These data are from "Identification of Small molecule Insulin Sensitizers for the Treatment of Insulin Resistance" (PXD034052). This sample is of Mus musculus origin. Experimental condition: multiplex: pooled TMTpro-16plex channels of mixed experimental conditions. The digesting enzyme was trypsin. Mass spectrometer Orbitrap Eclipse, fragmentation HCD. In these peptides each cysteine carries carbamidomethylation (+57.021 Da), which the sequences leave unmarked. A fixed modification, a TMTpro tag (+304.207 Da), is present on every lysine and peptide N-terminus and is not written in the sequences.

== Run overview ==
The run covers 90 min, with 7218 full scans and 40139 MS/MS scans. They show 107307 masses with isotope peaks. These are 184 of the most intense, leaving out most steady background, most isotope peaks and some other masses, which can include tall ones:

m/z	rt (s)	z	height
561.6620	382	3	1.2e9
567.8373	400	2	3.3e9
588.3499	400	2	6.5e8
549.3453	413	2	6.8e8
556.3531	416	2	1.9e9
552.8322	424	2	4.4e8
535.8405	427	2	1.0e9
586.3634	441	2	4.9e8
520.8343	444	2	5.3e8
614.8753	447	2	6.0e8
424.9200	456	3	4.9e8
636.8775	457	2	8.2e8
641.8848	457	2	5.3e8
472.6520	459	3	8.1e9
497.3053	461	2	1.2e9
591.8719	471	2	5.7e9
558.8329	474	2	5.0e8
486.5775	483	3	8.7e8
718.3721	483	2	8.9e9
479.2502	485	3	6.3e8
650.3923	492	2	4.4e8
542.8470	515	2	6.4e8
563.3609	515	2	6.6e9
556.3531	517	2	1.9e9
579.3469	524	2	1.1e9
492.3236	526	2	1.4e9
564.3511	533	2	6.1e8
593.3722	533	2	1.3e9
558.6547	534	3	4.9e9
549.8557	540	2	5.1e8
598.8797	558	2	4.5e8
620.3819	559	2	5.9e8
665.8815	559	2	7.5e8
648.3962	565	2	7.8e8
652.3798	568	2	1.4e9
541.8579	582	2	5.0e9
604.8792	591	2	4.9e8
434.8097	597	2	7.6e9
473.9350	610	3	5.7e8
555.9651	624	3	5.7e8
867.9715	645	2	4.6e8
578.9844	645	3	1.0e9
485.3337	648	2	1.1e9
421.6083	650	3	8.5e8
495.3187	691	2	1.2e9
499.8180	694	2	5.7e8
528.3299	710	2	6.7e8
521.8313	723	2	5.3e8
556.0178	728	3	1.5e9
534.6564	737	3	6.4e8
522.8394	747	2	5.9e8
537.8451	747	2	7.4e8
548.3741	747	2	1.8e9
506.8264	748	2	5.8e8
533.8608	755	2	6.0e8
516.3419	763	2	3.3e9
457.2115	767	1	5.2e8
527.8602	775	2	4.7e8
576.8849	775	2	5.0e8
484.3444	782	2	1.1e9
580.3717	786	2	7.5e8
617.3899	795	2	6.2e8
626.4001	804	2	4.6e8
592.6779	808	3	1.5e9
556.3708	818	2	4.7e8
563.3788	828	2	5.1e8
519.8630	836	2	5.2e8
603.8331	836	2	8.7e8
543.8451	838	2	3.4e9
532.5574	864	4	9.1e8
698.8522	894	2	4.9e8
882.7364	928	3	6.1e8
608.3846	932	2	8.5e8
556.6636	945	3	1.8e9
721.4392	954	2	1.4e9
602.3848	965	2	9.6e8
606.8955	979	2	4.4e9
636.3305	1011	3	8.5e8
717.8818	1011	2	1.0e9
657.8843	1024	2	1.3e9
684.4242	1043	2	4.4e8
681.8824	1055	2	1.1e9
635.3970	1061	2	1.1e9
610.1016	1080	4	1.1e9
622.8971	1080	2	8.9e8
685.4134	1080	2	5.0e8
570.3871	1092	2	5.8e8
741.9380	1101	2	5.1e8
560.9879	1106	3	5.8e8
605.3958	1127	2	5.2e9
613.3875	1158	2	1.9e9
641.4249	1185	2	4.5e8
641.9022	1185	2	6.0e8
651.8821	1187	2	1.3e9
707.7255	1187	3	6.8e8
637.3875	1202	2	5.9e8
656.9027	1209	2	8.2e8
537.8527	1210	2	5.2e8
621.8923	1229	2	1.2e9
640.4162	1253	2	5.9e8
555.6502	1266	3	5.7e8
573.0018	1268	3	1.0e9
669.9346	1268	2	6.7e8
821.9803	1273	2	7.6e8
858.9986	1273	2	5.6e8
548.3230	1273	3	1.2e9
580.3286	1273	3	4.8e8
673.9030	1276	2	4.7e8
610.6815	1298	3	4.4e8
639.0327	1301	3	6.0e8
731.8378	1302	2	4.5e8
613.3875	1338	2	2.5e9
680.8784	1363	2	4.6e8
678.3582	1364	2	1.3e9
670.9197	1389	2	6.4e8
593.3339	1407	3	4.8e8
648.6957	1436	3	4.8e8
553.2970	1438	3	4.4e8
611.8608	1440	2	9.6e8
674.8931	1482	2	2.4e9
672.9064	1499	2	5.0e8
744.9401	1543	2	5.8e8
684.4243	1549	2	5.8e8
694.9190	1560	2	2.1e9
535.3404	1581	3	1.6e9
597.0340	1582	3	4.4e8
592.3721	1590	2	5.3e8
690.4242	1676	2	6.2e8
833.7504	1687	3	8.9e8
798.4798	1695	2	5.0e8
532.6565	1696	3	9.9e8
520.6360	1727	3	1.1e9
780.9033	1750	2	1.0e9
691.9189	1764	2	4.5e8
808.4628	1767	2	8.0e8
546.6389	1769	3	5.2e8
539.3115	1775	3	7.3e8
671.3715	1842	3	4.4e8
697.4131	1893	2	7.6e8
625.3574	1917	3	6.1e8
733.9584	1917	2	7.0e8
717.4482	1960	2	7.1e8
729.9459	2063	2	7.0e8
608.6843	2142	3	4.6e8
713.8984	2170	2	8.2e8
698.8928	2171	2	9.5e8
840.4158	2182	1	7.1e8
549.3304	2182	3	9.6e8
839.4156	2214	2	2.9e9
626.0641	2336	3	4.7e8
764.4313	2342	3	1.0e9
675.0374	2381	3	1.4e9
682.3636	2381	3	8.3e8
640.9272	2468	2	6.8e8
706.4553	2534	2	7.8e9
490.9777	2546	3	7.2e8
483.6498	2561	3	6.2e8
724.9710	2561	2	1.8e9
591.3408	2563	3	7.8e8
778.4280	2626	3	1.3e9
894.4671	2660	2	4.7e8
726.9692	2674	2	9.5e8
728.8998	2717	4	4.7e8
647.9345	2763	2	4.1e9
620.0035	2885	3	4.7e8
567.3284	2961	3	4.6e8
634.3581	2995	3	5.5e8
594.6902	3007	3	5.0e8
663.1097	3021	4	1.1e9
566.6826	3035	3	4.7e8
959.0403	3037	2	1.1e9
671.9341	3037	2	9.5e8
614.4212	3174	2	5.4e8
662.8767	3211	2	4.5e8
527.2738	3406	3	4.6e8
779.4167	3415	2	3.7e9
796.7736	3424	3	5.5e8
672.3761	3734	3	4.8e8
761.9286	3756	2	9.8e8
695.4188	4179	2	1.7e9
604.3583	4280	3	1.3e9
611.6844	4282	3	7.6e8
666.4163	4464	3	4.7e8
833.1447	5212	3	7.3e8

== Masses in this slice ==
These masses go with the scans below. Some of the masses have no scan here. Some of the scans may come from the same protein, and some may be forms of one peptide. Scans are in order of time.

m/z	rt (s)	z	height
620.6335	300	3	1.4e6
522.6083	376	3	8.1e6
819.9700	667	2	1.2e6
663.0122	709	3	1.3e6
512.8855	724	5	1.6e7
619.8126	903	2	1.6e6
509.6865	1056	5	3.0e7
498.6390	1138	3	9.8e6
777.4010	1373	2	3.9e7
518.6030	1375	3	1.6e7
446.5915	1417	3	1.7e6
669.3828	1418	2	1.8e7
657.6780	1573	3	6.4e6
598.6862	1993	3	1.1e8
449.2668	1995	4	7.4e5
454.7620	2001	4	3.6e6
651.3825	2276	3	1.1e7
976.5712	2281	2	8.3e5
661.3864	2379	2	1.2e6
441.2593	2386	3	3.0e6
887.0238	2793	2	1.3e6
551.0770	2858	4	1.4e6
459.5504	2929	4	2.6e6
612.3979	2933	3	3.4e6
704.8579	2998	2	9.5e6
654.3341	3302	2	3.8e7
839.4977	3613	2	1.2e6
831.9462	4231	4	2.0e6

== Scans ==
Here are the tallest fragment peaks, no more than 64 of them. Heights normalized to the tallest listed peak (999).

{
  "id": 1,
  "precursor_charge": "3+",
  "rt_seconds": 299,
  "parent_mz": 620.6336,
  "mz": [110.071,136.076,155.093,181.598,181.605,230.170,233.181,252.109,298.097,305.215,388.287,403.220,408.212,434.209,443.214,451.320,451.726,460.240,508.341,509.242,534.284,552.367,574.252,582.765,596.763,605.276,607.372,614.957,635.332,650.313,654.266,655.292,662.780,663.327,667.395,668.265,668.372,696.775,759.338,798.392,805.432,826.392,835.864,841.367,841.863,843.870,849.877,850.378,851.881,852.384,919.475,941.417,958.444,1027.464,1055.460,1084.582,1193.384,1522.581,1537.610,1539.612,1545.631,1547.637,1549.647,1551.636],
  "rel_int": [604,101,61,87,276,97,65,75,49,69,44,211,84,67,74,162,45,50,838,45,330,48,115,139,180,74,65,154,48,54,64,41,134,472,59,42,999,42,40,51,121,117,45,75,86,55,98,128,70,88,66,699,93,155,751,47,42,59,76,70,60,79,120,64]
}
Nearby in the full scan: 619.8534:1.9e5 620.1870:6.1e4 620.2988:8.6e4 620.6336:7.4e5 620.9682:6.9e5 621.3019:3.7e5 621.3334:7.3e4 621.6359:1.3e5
Ranked matches:
1) GGDEYDNHCGK: very high
Source protein: Cation-dependent mannose-6-phosphate receptor (M6pr, P24668)
Ions assigned: 110.071 = immonium H; 136.076 = immonium Y; 252.109 = internal NH; 298.097 = internal HC; 305.215 = whole tag; 403.220 = y4++; 451.320 = y1+; 451.726 = y5-NH3++; 460.240 = y5++; 508.341 = y2+; 509.242 = y6-NH3++; 534.284 = b3+; 596.763 = b8++; 614.957 = precursor-NH3+++; 635.332 = a4+; 655.292 = y8-NH3++; 663.327 = b4+; 668.265 = b9-NH3++; 668.372 = y3+; 696.775 = b10-NH3++; 798.392 = a5+; 805.432 = y4+; 826.392 = b5+; 919.475 = y5+; 941.417 = b6+; 1027.464 = a7+; 1055.460 = b7+

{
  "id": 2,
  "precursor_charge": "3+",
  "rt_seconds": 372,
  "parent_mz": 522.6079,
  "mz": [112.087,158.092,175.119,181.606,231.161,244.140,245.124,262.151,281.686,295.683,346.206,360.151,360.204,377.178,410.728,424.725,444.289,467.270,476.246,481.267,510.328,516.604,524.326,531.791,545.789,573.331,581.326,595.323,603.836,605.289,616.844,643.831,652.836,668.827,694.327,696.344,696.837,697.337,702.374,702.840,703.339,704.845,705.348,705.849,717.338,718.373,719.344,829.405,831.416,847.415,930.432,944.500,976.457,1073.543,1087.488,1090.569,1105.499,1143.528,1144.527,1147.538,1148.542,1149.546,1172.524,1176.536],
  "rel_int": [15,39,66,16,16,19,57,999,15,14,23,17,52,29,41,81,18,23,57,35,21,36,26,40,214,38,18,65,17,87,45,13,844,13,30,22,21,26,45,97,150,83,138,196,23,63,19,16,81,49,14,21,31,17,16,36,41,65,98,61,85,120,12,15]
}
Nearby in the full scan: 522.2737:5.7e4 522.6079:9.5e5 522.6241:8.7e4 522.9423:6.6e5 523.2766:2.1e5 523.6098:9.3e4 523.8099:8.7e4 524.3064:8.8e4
Ranked matches:
1) REEEIEVDSR: very high
Source protein: Nucleolar and coiled-body phosphoprotein 1 (Nolc1, E9Q5C9)
Ions assigned: 112.087 = immonium R-NH3; 158.092 = y1-NH3+; 175.119 = y1+; 231.161 = b1++; 244.140 = y2-H2O+; 245.124 = y2-NH3+; 262.151 = y2+; 295.683 = b2++; 360.151 = y3-NH3+; 360.204 = b3++; 377.178 = y3+; 424.725 = b4++; 476.246 = y4+; 481.267 = b5++; 516.604 = precursor-H2O+++; 545.789 = b6++; 573.331 = b2-NH3+; 595.323 = b7++; 605.289 = y5+; 643.831 = b8-H2O++; 652.836 = b8++; 702.374 = b3-NH3+; 718.373 = y6+; 829.405 = y7-H2O+; 831.416 = b4-NH3+; 847.415 = y7+; 944.500 = b5-NH3+; 976.457 = y8+; 1073.543 = b6-NH3+; 1087.488 = y9-H2O+; 1090.569 = b6+; 1105.499 = y9+

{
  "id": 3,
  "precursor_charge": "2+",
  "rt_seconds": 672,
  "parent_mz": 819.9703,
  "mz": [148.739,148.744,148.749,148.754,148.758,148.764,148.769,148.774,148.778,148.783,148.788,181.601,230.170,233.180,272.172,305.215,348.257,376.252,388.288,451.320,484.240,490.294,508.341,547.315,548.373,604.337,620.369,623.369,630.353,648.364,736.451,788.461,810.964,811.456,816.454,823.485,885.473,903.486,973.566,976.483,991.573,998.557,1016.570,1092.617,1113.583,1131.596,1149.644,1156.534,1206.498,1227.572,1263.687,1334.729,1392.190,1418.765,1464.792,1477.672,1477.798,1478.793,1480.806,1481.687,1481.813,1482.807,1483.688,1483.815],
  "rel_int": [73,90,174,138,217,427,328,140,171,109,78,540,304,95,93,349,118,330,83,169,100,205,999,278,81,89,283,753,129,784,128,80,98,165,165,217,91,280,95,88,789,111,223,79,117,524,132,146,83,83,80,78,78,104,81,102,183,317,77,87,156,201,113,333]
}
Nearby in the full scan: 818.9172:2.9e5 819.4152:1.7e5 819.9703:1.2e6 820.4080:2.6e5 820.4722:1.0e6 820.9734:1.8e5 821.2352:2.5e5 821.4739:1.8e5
Ranked matches:
1) ANGTPASLN(deam)GK: very high
Source protein: Nucleolar and coiled-body phosphoprotein 1 (Nolc1, E9Q5C9)
Ions assigned: 305.215 = whole tag; 348.257 = a1+; 376.252 = b1+; 451.320 = y1+; 484.240 = internal PASLN(deam); 490.294 = b2+; 508.341 = y2+; 547.315 = b3+; 620.369 = a4+; 623.369 = y3+; 630.353 = b4-H2O+; 648.364 = b4+; 736.451 = y4+; 788.461 = a6+; 810.964 = precursor-H2O++; 811.456 = precursor-NH3++; 816.454 = b6+; 823.485 = y5+; 885.473 = b7-H2O+; 903.486 = b7+; 973.566 = y7-H2O+; 991.573 = y7+; 998.557 = b8-H2O+; 1016.570 = b8+; 1092.617 = y8+; 1113.583 = b9-H2O+; 1131.596 = b9+; 1149.644 = y9+; 1263.687 = y10+

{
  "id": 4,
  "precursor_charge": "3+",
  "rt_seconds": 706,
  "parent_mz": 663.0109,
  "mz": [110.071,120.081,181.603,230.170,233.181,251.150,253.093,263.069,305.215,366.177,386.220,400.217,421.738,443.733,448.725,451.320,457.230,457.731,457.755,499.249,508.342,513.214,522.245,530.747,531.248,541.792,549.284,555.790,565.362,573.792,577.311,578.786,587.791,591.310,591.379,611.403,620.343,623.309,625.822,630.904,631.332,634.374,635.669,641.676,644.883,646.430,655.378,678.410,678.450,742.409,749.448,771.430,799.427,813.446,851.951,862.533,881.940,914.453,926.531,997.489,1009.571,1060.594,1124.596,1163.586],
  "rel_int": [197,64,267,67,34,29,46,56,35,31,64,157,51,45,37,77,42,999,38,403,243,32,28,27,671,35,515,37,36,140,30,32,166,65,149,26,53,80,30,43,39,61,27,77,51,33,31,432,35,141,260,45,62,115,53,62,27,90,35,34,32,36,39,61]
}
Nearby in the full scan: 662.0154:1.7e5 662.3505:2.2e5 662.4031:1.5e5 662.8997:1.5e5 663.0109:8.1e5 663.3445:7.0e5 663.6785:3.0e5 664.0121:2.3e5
Ranked matches:
1) EDLHDM(ox)LASM(ox)GK: very high
Source protein: a variant or close relative of Myosin regulatory light chain 12B (Myl12b, Q3THE2)
Ions assigned: 110.071 = immonium H; 251.150 = internal LH; 253.093 = internal HD; 263.069 = internal DM(ox); 305.215 = whole tag; 366.177 = internal DLH; 400.217 = b4++; 448.725 = b5-H2O++; 451.320 = y1+; 457.731 = b5++; 508.342 = y2+; 513.214 = internal LHDM(ox); 522.245 = b6-H2O++; 531.248 = b6++; 549.284 = b2+; 578.786 = b7-H2O++; 587.791 = b7++; 591.379 = y3-CH4SO+; 623.309 = b8++; 634.374 = a3+; 641.676 = precursor-CH4SO+++; 655.378 = y3+; 678.410 = y4-CH4SO+; 742.409 = y4+; 749.448 = y5-CH4SO+; 771.430 = a4+; 799.427 = b4+; 813.446 = y5+; 862.533 = y6-CH4SO+; 914.453 = b5+; 926.531 = y6+; 997.489 = b6-CH4SO+; 1009.571 = y7-CH4SO+; 1124.596 = y8-CH4SO+

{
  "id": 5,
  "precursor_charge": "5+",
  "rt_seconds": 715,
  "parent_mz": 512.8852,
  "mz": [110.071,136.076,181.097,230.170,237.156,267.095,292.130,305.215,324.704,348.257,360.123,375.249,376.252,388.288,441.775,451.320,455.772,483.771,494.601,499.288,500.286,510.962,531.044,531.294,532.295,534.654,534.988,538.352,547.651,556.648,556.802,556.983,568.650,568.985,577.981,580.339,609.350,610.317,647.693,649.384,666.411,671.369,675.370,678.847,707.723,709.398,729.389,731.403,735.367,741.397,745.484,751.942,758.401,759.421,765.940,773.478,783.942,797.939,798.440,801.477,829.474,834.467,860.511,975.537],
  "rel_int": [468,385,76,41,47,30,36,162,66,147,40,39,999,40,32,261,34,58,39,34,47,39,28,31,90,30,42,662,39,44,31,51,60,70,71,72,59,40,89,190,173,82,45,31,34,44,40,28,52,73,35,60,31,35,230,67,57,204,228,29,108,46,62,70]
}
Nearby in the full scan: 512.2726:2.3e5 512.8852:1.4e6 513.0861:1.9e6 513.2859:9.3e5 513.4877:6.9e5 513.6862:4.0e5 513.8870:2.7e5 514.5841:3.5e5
Ranked matches:
1) APM(ox)DSHGLRPVLHYQSK: very high
Source protein: Integrin alpha-5 (Itga5, P11688)
Ions assigned: 110.071 = immonium H; 136.076 = immonium Y; 292.130 = internal YQ; 305.215 = whole tag; 324.704 = y3-H2O++; 348.257 = a1+; 360.123 = internal PM(ox)D; 376.252 = b1+; 451.320 = y1+; 483.771 = y5++; 494.601 = b11+++; 532.295 = b12+++; 534.654 = y11+++; 534.988 = y11+++ isotope; 538.352 = y2+; 577.981 = b13+++; 580.339 = y12+++; 609.350 = y13+++; 647.693 = y14+++; 649.384 = y3-NH3+; 666.411 = y3+; 671.369 = b4-CH4SO+; 735.367 = b4+; 741.397 = b11++; 758.401 = b5-CH4SO+; 797.939 = b12++; 798.440 = b12++ isotope; 801.477 = y11++; 829.474 = y4+

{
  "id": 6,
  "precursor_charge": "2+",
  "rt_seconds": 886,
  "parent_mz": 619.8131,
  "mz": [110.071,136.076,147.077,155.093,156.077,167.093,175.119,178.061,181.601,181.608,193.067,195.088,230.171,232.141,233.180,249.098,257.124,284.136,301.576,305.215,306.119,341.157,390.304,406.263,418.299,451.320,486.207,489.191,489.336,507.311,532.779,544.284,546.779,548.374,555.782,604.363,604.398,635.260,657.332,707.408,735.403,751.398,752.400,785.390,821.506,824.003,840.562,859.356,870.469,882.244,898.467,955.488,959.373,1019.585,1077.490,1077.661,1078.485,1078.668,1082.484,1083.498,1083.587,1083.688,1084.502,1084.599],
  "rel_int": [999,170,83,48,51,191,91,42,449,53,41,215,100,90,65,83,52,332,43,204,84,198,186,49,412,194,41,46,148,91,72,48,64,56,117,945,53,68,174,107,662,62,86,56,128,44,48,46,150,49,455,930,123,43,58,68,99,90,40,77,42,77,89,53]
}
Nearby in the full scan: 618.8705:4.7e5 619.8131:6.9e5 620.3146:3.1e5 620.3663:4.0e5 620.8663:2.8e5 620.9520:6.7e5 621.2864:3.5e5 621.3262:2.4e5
Ranked matches:
1) LADMYGHQ: very high
Source protein: Cadherin-15 (Cdh15, P33146)
Ions assigned: 110.071 = immonium H; 136.076 = immonium Y; 147.077 = y1+; 167.093 = internal GH-CO; 195.088 = internal GH; 284.136 = y2+; 305.215 = whole tag; 341.157 = y3+; 390.304 = a1+; 418.299 = b1+; 486.207 = y4-H2O+; 489.191 = internal MYGH; 489.336 = b2+; 546.779 = b7++; 604.363 = b3+; 635.260 = y5+; 707.408 = a4+; 735.403 = b4+; 870.469 = a5+; 898.467 = b5+; 955.488 = b6+

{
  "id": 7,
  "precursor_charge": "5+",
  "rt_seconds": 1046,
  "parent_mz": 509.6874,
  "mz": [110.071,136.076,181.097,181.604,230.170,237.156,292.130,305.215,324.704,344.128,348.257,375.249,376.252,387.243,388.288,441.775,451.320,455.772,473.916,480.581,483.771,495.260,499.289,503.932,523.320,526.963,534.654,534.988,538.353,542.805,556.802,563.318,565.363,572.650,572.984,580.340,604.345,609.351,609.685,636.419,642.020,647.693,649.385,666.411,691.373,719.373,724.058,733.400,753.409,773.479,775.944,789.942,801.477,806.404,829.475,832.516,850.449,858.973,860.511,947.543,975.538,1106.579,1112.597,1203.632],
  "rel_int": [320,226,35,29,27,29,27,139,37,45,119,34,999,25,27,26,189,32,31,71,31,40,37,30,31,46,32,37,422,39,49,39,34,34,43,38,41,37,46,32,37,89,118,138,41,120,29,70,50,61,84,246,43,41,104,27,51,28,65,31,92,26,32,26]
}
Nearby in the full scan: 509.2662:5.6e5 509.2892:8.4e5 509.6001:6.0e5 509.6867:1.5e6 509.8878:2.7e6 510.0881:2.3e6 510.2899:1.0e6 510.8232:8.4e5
Relative to scan 5, the neutral mass is about 15.99 Da lighter. Recurring here: scan 5's y3+, y4+, y5++, y11++, y11+++, y12+++, y13+++ and y14+++. Shifted by that mass, divided by the ion's charge: that scan's b4+ to 719.373, b11++ to 733.400, b12++ to 789.942, b12+++ to 526.963, b13+++ to 572.650.
Ranked matches:
1) APMDSHGLRPVLHYQSK: very high
Source protein: Integrin alpha-5 (Itga5, P11688)
Ions assigned: 110.071 = immonium H; 136.076 = immonium Y; 292.130 = internal YQ; 305.215 = whole tag; 324.704 = y3-H2O++; 344.128 = internal PMD; 348.257 = a1+; 376.252 = b1+; 451.320 = y1+; 483.771 = y5++; 526.963 = b12+++; 534.654 = y11+++; 534.988 = y11+++ isotope; 538.353 = y2+; 572.650 = b13+++; 572.984 = b13+++ isotope; 580.340 = y12+++; 604.345 = b3+; 609.351 = y13+++; 609.685 = y13+++ isotope; 647.693 = y14+++; 649.385 = y3-NH3+; 666.411 = y3+; 691.373 = y15+++; 719.373 = b4+; 733.400 = b11++; 789.942 = b12++; 801.477 = y11++; 806.404 = b5+; 829.475 = y4+

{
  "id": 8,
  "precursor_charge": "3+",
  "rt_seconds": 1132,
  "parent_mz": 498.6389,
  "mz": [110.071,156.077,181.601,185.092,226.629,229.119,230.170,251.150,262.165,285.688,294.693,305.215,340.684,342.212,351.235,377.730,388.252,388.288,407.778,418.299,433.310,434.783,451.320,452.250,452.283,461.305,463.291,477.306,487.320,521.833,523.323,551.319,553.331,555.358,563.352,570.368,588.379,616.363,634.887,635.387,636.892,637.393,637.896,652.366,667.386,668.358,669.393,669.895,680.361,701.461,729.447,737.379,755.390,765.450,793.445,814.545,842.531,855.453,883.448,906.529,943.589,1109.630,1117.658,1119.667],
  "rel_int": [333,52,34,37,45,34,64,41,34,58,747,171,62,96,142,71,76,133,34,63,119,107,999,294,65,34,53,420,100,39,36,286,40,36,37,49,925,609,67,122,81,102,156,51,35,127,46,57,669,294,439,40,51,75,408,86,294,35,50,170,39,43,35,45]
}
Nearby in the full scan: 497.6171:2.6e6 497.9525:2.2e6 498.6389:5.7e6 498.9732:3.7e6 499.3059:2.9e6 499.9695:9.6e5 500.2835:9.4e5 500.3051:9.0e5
Ranked matches:
1) M(ox)VLELHK: very low
Ions assigned: 110.071 = immonium H; 251.150 = internal LH; 294.693 = y2++; 305.215 = whole tag; 351.235 = y3++; 433.310 = y1-H2O+; 451.320 = y1+; 452.250 = b1+; 463.291 = y5-H2O++; 477.306 = precursor-CH4SO+++; 487.320 = b2-CH4SO+; 521.833 = y6++; 523.323 = a2+; 551.319 = b2+; 570.368 = y2-H2O+; 588.379 = y2+; 701.461 = y3+; 729.447 = b4-CH4SO+; 765.450 = a4+; 793.445 = b4+; 842.531 = b5-CH4SO+; 906.529 = b5+; 943.589 = y5+

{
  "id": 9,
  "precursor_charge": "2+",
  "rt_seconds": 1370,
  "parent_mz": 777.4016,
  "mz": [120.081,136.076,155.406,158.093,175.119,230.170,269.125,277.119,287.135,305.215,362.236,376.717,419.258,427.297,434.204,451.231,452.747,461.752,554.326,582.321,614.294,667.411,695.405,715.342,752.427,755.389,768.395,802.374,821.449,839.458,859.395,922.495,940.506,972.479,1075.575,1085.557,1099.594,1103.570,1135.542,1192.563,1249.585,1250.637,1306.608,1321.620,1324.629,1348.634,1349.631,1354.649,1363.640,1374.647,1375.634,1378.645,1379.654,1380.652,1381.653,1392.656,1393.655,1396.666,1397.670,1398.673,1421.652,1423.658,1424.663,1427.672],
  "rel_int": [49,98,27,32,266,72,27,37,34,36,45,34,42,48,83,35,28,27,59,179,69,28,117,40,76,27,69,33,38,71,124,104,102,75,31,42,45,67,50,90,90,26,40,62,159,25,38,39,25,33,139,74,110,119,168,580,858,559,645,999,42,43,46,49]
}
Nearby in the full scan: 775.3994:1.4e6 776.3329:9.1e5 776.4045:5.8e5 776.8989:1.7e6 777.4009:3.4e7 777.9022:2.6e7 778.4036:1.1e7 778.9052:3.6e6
Ranked matches:
1) GGYIGSTYFER: very high
Source protein: NEDD8-conjugating enzyme Ubc12 (Ube2m, P61082)
Ions assigned: 120.081 = immonium F; 136.076 = immonium Y; 158.093 = y1-NH3+; 175.119 = y1+; 287.135 = y2-NH3+; 305.215 = whole tag; 362.236 = b1+; 419.258 = b2+; 434.204 = y3-NH3+; 451.231 = y3+; 554.326 = a3+; 582.321 = b3+; 614.294 = y4+; 667.411 = a4+; 695.405 = b4+; 715.342 = y5+; 752.427 = b5+; 768.395 = precursor-H2O++; 802.374 = y6+; 821.449 = b6-H2O+; 839.458 = b6+; 859.395 = y7+; 922.495 = b7-H2O+; 940.506 = b7+; 972.479 = y8+; 1075.575 = a8+; 1085.557 = b8-H2O+; 1103.570 = b8+; 1135.542 = y9+; 1192.563 = y10+; 1250.637 = b9+

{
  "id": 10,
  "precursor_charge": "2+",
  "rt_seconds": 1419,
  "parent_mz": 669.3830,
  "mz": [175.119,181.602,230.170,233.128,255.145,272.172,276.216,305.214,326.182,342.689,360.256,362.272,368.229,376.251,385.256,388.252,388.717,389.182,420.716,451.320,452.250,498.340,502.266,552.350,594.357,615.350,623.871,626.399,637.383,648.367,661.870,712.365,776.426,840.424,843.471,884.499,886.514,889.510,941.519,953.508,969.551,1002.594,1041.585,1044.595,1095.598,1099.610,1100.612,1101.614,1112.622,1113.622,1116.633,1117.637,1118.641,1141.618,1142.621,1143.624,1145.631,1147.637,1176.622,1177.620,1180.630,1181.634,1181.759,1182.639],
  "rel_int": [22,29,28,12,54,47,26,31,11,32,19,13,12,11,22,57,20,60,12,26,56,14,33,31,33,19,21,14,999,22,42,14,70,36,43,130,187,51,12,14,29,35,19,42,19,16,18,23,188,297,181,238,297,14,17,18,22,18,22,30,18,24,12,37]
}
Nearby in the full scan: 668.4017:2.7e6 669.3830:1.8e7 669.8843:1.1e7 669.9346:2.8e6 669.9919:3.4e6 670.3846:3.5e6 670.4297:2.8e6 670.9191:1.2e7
Ranked matches:
1) M(ox)PYQILPR: high
Source protein: Integrin alpha-5 (Itga5, P11688)
Ions assigned: 175.119 = y1+; 255.145 = y2-NH3+; 272.172 = y2+; 305.214 = whole tag; 368.229 = y3-NH3+; 385.256 = y3+; 452.250 = b1+; 498.340 = y4+; 626.399 = y5+; 637.383 = precursor-CH4SO++; 648.367 = b3-CH4SO+; 712.365 = b3+; 776.426 = b4-CH4SO+; 840.424 = b4+; 886.514 = y7+; 889.510 = b5-CH4SO+; 953.508 = b5+; 1002.594 = b6-CH4SO+; 1145.631 = b7-H2O+

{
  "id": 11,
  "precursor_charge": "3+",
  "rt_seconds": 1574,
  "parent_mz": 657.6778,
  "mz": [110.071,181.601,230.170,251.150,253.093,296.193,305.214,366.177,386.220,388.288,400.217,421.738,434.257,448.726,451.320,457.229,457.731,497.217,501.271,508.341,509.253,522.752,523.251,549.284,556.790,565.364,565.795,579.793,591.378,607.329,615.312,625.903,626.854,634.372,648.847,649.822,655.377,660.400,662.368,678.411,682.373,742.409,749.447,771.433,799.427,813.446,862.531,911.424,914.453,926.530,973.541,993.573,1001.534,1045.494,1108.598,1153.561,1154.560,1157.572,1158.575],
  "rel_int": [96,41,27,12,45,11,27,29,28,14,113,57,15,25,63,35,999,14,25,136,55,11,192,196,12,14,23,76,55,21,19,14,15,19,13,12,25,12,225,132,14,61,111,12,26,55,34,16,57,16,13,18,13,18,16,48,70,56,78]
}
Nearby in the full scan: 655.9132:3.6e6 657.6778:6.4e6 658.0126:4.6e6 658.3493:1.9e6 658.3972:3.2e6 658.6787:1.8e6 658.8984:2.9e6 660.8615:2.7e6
Against scan 4, the neutral mass is about 16.00 Da lighter. The peaks in common include scan 4's b5+, b5++, y1+, y2+, y3+, y4+, y5+ and y6+. Shifted by that mass, divided by the ion's charge: that scan's b6++ to 523.251, b7++ to 579.793, b8++ to 615.312.
Ranked matches:
1) EDLHDMLASM(ox)GK: very high
Source protein: a variant or close relative of Myosin regulatory light chain 12B (Myl12b, Q3THE2)
Ions assigned: 110.071 = immonium H; 251.150 = internal LH; 253.093 = internal HD; 305.214 = whole tag; 366.177 = internal DLH; 400.217 = b4++; 434.257 = b1+; 448.726 = b5-H2O++; 451.320 = y1+; 457.731 = b5++; 497.217 = internal LHDM; 508.341 = y2+; 523.251 = b6++; 549.284 = b2+; 579.793 = b7++; 591.378 = y3-CH4SO+; 615.312 = b8++; 634.372 = a3+; 649.822 = b9-H2O++; 655.377 = y3+; 662.368 = b3+; 678.411 = y4-CH4SO+; 742.409 = y4+; 749.447 = y5-CH4SO+; 771.433 = a4+; 799.427 = b4+; 813.446 = y5+; 862.531 = y6-CH4SO+; 914.453 = b5+; 926.530 = y6+; 993.573 = y7-CH4SO+; 1045.494 = b6+; 1108.598 = y8-CH4SO+; 1158.575 = b7+

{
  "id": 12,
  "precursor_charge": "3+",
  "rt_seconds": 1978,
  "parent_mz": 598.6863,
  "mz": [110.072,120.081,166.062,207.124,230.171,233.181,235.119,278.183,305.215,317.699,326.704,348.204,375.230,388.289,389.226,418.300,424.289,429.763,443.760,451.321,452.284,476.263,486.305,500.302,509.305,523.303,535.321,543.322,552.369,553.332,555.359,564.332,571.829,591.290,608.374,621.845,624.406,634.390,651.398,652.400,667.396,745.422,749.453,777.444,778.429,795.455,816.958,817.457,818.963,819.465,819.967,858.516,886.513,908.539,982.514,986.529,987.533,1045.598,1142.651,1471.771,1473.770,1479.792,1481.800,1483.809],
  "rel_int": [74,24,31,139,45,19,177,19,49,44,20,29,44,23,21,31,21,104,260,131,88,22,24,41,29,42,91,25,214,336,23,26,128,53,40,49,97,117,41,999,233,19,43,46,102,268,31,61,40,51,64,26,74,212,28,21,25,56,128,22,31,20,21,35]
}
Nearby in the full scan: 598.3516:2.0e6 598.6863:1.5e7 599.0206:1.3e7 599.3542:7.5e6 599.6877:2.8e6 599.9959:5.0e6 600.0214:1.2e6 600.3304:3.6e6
Ranked matches:
1) FTVPHLQDTK: very high
Source protein: Integrin alpha-5 (Itga5, P11688)
Ions assigned: 110.072 = immonium H; 120.081 = immonium F; 207.124 = internal PH-CO; 235.119 = internal PH; 305.215 = whole tag; 348.204 = internal PHL; 389.226 = y4-H2O++; 424.289 = a1+; 443.760 = b5++; 451.321 = y1+; 452.284 = b1+; 476.263 = internal PHLQ; 500.302 = b6++; 523.303 = y6++; 535.321 = b2-H2O+; 552.369 = y2+; 553.332 = b2+; 564.332 = b7++; 571.829 = y7++; 591.290 = internal PHLQD; 621.845 = b8++; 624.406 = a3+; 634.390 = b3-H2O+; 652.400 = b3+; 667.396 = y3+; 749.453 = b4+; 777.444 = y4-H2O+; 778.429 = y4-NH3+; 795.455 = y4+; 858.516 = a5+; 886.513 = b5+; 908.539 = y5+; 1045.598 = y6+; 1142.651 = y7+

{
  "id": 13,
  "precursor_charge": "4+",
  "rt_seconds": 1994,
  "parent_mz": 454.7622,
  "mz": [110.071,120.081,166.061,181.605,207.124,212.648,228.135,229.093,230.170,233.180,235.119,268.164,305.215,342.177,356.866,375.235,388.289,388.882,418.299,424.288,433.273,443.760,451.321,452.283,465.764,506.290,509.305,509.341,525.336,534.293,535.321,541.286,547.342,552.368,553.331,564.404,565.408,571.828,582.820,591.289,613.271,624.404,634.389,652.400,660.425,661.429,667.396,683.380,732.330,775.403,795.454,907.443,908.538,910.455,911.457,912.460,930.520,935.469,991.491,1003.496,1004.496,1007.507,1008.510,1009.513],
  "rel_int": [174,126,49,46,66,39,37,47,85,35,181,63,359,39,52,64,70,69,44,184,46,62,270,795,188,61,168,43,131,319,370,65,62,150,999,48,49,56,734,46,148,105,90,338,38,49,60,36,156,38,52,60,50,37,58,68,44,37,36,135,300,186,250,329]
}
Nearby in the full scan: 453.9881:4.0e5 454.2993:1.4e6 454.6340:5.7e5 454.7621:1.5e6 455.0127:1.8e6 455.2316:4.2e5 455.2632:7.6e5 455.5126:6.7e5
Ranked matches: no reliable match

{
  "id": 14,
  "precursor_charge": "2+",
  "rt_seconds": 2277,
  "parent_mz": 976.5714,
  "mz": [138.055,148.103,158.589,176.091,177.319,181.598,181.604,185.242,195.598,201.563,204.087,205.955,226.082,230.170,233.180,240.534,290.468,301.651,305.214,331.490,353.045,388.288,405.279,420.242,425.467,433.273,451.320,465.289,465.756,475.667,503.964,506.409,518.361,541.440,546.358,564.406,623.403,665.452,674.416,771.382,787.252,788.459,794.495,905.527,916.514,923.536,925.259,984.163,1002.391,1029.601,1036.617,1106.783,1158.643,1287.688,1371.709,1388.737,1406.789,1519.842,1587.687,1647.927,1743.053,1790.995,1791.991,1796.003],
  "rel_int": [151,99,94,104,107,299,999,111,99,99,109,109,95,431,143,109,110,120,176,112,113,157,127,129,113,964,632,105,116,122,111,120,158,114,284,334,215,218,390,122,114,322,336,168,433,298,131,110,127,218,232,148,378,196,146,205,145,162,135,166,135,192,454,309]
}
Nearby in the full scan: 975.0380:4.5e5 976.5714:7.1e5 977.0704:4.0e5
Ranked matches:
1) QIQNQLEETLK: very high
Source protein: BAR/IMD domain-containing adapter protein 2 (Baiap2, Q8BKX1)
Ions assigned: 305.214 = whole tag; 405.279 = a1+; 433.273 = b1+; 451.320 = y1+; 518.361 = a2+; 546.358 = b2+; 564.406 = y2+; 665.452 = y3+; 674.416 = b3+; 788.459 = b4+; 794.495 = y4+; 905.527 = y5-H2O+; 916.514 = b5+; 923.536 = y5+; 1029.601 = b6+; 1036.617 = y6+; 1158.643 = b7+; 1287.688 = b8+; 1371.709 = b9-NH3+; 1388.737 = b9+; 1406.789 = y9+

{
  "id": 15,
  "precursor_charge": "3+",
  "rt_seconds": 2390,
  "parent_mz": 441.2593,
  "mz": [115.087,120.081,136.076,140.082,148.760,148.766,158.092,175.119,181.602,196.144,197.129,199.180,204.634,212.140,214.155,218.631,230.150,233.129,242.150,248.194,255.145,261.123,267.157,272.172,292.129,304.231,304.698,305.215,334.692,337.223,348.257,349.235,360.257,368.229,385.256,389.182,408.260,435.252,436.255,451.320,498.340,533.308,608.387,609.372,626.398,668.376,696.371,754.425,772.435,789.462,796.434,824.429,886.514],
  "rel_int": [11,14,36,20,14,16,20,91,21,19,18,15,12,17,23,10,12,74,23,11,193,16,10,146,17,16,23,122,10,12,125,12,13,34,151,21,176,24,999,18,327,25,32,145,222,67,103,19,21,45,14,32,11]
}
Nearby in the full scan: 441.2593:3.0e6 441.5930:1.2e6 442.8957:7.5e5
Compared with scan 10, the neutral mass is about 16.00 Da lighter. Recurring here: that scan's y1+, y2+, y3+, y4+, y5+ and y7+. Shifted by that mass: that scan's b1+ to 436.255, b3+ to 696.371, b4+ to 824.429.
Ranked matches:
1) MPYQILPR: very high
Source protein: Integrin alpha-5 (Itga5, P11688)
Ions assigned: 136.076 = immonium Y; 158.092 = y1-NH3+; 175.119 = y1+; 214.155 = internal QI-CO; 233.129 = internal PY-CO; 242.150 = internal QI; 255.145 = y2-NH3+; 261.123 = internal PY; 272.172 = y2+; 292.129 = internal YQ; 305.215 = whole tag; 368.229 = y3-NH3+; 385.256 = y3+; 389.182 = internal PYQ; 408.260 = a1+; 435.252 = precursor-H2O+++; 436.255 = b1+; 498.340 = y4+; 533.308 = b2+; 609.372 = y5-NH3+; 626.398 = y5+; 668.376 = a3+; 696.371 = b3+; 772.435 = y6-NH3+; 789.462 = y6+; 796.434 = a4+; 824.429 = b4+; 886.514 = y7+

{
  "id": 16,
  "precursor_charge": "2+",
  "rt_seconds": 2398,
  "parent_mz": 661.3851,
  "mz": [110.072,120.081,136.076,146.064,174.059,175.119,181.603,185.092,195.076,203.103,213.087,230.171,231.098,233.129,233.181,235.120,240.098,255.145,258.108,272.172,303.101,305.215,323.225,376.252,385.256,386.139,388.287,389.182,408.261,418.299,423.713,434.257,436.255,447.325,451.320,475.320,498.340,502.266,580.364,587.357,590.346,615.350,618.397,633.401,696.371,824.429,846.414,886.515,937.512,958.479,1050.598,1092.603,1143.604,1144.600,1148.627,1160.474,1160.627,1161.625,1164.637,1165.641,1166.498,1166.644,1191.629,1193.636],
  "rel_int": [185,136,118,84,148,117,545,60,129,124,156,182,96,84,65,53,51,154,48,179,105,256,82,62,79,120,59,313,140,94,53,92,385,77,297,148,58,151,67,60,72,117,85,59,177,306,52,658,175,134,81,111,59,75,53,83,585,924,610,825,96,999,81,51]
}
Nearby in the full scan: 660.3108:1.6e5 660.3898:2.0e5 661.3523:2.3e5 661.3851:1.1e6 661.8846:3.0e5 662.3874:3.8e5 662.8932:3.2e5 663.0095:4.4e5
The same neutral mass as scan 15, at another charge and at about the same time. Shared peaks include scan 15's b1+, b3+, b4+, y1+, y2+, y3+, y4+ and y7+.
Ranked matches:
1) MPYQILPR: very high
Source protein: Integrin alpha-5 (Itga5, P11688)
Ions assigned: 136.076 = immonium Y; 175.119 = y1+; 255.145 = y2-NH3+; 272.172 = y2+; 305.215 = whole tag; 385.256 = y3+; 389.182 = internal PYQ; 408.261 = a1+; 436.255 = b1+; 498.340 = y4+; 502.266 = internal PYQI; 615.350 = internal PYQIL; 696.371 = b3+; 824.429 = b4+; 886.515 = y7+; 937.512 = b5+; 1050.598 = b6+

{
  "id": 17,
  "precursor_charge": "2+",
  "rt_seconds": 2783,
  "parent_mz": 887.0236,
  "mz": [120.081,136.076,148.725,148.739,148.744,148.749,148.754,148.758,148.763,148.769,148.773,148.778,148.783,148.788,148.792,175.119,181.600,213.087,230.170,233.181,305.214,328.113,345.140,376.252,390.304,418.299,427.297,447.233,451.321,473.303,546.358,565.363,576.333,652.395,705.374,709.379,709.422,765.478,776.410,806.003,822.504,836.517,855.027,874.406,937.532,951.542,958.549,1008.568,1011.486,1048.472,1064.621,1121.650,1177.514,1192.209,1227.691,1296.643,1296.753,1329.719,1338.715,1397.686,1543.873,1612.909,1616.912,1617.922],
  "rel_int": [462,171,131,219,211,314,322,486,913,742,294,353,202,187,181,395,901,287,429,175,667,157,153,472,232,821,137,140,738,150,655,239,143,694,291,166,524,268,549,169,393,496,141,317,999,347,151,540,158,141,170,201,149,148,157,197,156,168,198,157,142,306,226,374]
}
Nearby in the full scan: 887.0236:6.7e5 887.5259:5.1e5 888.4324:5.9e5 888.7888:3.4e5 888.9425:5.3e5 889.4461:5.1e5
Ranked matches:
1) LQYIDAISNK: very high
Source protein: BAR/IMD domain-containing adapter protein 2 (Baiap2, Q8BKX1)
Ions assigned: 136.076 = immonium Y; 305.214 = whole tag; 390.304 = a1+; 418.299 = b1+; 451.321 = y1+; 546.358 = b2+; 565.363 = y2+; 652.395 = y3+; 709.422 = b3+; 765.478 = y4+; 822.504 = b4+; 836.517 = y5+; 937.532 = b5+; 951.542 = y6+; 1008.568 = b6+; 1064.621 = y7+; 1121.650 = b7+; 1227.691 = y8+; 1338.715 = y9-NH3+

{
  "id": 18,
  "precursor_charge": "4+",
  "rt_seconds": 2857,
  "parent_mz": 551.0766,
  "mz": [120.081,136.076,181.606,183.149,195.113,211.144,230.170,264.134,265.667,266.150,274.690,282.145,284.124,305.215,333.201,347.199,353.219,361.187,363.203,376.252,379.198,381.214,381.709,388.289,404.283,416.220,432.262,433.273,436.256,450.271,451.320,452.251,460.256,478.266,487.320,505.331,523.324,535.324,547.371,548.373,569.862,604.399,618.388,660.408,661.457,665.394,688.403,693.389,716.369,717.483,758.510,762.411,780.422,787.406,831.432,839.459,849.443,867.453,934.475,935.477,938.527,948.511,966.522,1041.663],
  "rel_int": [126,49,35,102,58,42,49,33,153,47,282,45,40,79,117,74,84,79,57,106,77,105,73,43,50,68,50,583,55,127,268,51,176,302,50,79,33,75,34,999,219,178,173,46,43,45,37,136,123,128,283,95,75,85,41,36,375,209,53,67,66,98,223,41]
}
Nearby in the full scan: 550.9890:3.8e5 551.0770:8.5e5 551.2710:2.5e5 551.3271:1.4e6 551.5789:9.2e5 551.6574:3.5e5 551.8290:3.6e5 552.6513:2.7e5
Ranked matches:
1) AGPYSSVPPPSVPLPK: very high
Source protein: Nucleolar and coiled-body phosphoprotein 1 (Nolc1, E9Q5C9)
Ions assigned: 136.076 = immonium Y; 183.149 = internal PL-CO; 195.113 = internal PP; 211.144 = internal PL; 264.134 = internal PPS-H2O; 274.690 = y2++; 282.145 = internal PPS; 305.215 = whole tag; 376.252 = b1+; 379.198 = internal PPPS; 381.214 = internal SVPP; 433.273 = b2+; 451.320 = y1+; 478.266 = internal PPPSV; 548.373 = y2+; 569.862 = y8++; 618.388 = y9++; 661.457 = y3+; 665.394 = a4+; 693.389 = b4+; 758.510 = y4+; 762.411 = b5-H2O+; 780.422 = b5+; 839.459 = a6+; 849.443 = b6-H2O+; 867.453 = b6+; 938.527 = a7+; 948.511 = b7-H2O+; 966.522 = b7+; 1041.663 = y7+

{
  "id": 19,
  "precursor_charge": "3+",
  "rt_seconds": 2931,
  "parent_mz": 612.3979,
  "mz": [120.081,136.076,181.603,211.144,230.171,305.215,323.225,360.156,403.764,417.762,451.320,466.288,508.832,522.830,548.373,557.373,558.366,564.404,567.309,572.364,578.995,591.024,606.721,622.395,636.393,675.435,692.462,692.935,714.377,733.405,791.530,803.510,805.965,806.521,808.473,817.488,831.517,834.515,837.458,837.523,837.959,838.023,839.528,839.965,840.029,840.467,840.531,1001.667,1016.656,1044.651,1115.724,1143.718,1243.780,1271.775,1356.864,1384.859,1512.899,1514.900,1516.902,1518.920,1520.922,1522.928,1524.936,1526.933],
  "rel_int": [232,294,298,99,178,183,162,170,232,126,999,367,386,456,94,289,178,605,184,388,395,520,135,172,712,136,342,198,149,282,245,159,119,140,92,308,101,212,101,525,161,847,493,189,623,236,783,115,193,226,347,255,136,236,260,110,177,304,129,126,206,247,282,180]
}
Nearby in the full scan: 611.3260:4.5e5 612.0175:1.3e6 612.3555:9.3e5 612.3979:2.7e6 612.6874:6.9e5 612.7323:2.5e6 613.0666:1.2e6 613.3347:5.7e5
Ranked matches:
1) RLPYPLVQIK: very high
Source protein: Cadherin-15 (Cdh15, P33146)
Ions assigned: 136.076 = immonium Y; 305.215 = whole tag; 417.762 = b4++; 451.320 = y1+; 466.288 = b5++; 522.830 = b6++; 557.373 = b2-NH3+; 564.404 = y2+; 572.364 = b7++; 606.721 = precursor-NH3+++; 636.393 = b8++; 675.435 = y3-NH3+; 692.462 = y3+; 692.935 = b9++; 791.530 = y4+; 806.521 = a4+; 817.488 = b4-NH3+; 834.515 = b4+; 1001.667 = y6+; 1016.656 = a6+; 1044.651 = b6+; 1115.724 = a7+; 1143.718 = b7+; 1243.780 = a8+; 1271.775 = b8+; 1356.864 = a9+; 1384.859 = b9+

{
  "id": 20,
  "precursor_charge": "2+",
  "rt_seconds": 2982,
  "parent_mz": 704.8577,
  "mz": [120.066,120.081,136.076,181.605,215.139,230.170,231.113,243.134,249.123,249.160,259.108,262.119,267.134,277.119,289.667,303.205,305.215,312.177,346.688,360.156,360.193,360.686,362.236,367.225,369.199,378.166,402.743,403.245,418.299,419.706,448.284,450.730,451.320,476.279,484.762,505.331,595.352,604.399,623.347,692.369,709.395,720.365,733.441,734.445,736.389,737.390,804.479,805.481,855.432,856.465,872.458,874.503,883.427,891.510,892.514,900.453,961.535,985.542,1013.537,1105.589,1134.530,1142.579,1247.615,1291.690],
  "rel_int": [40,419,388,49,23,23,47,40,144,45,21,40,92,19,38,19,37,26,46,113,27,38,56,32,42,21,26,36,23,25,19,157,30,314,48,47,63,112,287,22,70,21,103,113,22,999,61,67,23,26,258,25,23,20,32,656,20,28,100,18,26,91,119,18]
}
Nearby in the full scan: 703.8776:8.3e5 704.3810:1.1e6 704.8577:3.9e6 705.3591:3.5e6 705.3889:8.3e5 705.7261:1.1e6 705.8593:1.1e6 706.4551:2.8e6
Ranked matches:
1) GNFNYIEFT: very high
Source protein: Myosin regulatory light chain 12B (Myl12b, Q3THE2)
Ions assigned: 120.066 = y1+; 120.081 = immonium F; 136.076 = immonium Y; 215.139 = internal IE-CO; 243.134 = internal IE; 249.123 = y2-H2O+; 259.108 = internal EF-H2O; 262.119 = internal NF; 267.134 = y2+; 277.119 = internal EF; 305.215 = whole tag; 362.236 = b1+; 378.166 = y3-H2O+; 448.284 = a2+; 476.279 = b2+; 595.352 = a3+; 623.347 = b3+; 709.395 = a4+; 720.365 = b4-NH3+; 737.390 = b4+; 872.458 = a5+; 883.427 = b5-NH3+; 900.453 = b5+; 985.542 = a6+; 1013.537 = b6+; 1142.579 = b7+

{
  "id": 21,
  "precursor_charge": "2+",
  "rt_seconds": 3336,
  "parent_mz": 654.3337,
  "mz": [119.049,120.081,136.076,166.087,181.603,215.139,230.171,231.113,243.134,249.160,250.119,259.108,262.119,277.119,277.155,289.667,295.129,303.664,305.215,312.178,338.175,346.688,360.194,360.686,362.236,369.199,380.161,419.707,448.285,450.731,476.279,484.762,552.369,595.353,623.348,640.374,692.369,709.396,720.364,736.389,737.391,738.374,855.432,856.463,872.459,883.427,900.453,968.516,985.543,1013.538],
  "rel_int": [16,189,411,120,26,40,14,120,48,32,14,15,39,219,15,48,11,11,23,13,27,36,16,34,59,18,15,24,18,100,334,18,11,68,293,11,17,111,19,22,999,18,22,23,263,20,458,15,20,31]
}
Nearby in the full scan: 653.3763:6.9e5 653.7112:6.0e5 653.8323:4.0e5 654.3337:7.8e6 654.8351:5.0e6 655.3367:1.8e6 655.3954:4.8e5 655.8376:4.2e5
Compared with scan 20, this peptide measures about 101.05 Da lighter. The peaks in common include that scan's b1+, b2+, b3+, b4+, b5+ and b6+. Shifted by that mass: scan 20's y2+ to 166.087 (y1+ here).
Ranked matches:
1) GNFNYIEF: very high
Source protein: Myosin regulatory light chain 12B (Myl12b, Q3THE2)
Ions assigned: 120.081 = immonium F; 136.076 = immonium Y; 166.087 = y1+; 215.139 = internal IE-CO; 243.134 = internal IE; 249.160 = internal YI-CO; 262.119 = internal NF; 277.119 = y2-H2O+; 277.155 = internal YI; 295.129 = y2+; 305.215 = whole tag; 362.236 = b1+; 448.285 = a2+; 476.279 = b2+; 595.353 = a3+; 623.348 = b3+; 709.396 = a4+; 720.364 = b4-NH3+; 737.391 = b4+; 872.459 = a5+; 883.427 = b5-NH3+; 900.453 = b5+; 985.543 = a6+; 1013.538 = b6+

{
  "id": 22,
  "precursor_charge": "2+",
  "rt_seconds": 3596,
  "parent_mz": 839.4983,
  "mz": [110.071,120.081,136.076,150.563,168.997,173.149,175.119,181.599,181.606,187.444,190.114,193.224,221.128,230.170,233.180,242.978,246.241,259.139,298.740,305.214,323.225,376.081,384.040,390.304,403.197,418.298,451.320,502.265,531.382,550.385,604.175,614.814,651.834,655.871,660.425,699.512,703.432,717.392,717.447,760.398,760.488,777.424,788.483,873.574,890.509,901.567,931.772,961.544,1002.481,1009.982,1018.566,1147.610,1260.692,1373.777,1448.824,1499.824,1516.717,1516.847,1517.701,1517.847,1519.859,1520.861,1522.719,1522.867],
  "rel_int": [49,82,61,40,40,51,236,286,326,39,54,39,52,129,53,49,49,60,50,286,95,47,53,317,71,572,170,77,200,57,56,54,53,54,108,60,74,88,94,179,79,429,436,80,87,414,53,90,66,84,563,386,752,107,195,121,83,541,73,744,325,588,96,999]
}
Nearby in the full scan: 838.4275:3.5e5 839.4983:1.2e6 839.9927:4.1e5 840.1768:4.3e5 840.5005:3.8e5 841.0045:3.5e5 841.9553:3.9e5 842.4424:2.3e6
Ranked matches:
1) ILEGAIPGTFVTR: very high
Source protein: Cadherin-15 (Cdh15, P33146)
Ions assigned: 120.081 = immonium F; 175.119 = y1+; 259.139 = y2-NH3+; 305.214 = whole tag; 390.304 = a1+; 403.197 = internal PGTF; 418.298 = b1+; 502.265 = internal PGTFV; 531.382 = b2+; 660.425 = b3+; 717.447 = b4+; 760.398 = y7-NH3+; 760.488 = a5+; 777.424 = y7+; 788.483 = b5+; 873.574 = a6+; 890.509 = y8+; 901.567 = b6+; 961.544 = y9+; 1018.566 = y10+; 1147.610 = y11+; 1260.692 = y12+

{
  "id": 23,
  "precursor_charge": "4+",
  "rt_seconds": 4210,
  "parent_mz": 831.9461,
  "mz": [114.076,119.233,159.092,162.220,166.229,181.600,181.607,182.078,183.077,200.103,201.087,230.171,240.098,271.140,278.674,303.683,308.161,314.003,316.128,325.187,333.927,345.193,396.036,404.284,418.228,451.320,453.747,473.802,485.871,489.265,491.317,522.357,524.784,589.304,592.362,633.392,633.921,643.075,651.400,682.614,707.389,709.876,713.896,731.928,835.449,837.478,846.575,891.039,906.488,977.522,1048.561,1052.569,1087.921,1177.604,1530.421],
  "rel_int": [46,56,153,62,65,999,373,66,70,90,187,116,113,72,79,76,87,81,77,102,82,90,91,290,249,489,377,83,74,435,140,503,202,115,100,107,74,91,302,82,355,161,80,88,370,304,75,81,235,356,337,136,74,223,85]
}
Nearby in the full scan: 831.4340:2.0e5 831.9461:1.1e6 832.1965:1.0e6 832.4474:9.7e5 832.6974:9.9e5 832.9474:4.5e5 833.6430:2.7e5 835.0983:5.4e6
Ranked matches:
1) VSTDQAAAEQLTLAQAELQSQWEAK: very high
Source protein: FK506-binding protein 15 (Fkbp15, Q6P9Q6)
Ions assigned: 159.092 = immonium W; 183.077 = internal AE-H2O; 200.103 = internal QA; 201.087 = internal AE; 271.140 = internal QAA; 316.128 = internal WE; 404.284 = b1+; 451.320 = y1+; 491.317 = b2+; 522.357 = y2+; 592.362 = b3+; 633.392 = y3-H2O+; 651.400 = y3+; 707.389 = b4+; 835.449 = b5+; 837.478 = y4+; 906.488 = b6+; 977.522 = b7+; 1048.561 = b8+; 1052.569 = y6+; 1177.604 = b9+

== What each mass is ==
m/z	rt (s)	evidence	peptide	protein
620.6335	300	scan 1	GGDEYDNHCGK	M6pr
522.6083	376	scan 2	REEEIEVDSR	Nolc1
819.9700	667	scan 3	ANGTPASLN(deam)GK	Nolc1
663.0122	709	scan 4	EDLHDM(ox)LASM(ox)GK	a variant or close relative of Myl12b
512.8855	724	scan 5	APM(ox)DSHGLRPVLHYQSK	Itga5
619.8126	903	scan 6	LADMYGHQ	Cdh15
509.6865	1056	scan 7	APMDSHGLRPVLHYQSK	Itga5
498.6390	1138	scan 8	M(ox)VLELHK (only a guess)	-
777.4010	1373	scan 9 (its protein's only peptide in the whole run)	GGYIGSTYFER	Ube2m (rests on one peptide)
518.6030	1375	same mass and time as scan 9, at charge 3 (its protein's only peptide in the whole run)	GGYIGSTYFER	Ube2m (rests on one peptide)
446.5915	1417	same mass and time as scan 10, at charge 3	M(ox)PYQILPR	Itga5
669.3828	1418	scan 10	M(ox)PYQILPR	Itga5
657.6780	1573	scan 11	EDLHDMLASM(ox)GK	a variant or close relative of Myl12b
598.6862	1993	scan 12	FTVPHLQDTK	Itga5
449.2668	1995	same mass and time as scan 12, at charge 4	FTVPHLQDTK	Itga5
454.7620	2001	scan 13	unknown	-
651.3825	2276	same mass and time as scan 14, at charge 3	QIQNQLEETLK	Baiap2
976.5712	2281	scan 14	QIQNQLEETLK	Baiap2
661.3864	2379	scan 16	MPYQILPR	Itga5
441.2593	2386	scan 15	MPYQILPR	Itga5
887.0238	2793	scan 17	LQYIDAISNK	Baiap2
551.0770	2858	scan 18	AGPYSSVPPPSVPLPK	Nolc1
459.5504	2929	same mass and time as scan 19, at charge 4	RLPYPLVQIK	Cdh15
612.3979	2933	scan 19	RLPYPLVQIK	Cdh15
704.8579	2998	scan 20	GNFNYIEFT	Myl12b
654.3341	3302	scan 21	GNFNYIEF	Myl12b
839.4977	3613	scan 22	ILEGAIPGTFVTR	Cdh15
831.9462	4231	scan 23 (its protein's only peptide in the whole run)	VSTDQAAAEQLTLAQAELQSQWEAK	Fkbp15 (rests on one peptide)

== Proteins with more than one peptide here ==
- Scans 2, 3 and 18: 3 peptides of Nucleolar and coiled-body phosphoprotein 1 (Nolc1, E9Q5C9). These scans cover residues 295-310, 548-558 and 632-641 of its 702 residues.
- Scans 4, 11, 20 and 21: 3 peptides of Myosin regulatory light chain 12B (Myl12b, Q3THE2) or of its close relatives.
- Scans 5, 7, 10, 12, 15 and 16: 3 peptides of Integrin alpha-5 (Itga5, P11688). These scans cover residues 619-635, 752-761 and 970-977 of its 1053 residues.
- Scans 6, 19 and 22: 3 peptides of Cadherin-15 (Cdh15, P33146). These scans cover residues 59-68, 160-172 and 777-784 of its 784 residues.
- Scans 14 and 17: 2 peptides of BAR/IMD domain-containing adapter protein 2 (Baiap2, Q8BKX1). These scans cover residues 85-95 and 162-171 of its 535 residues.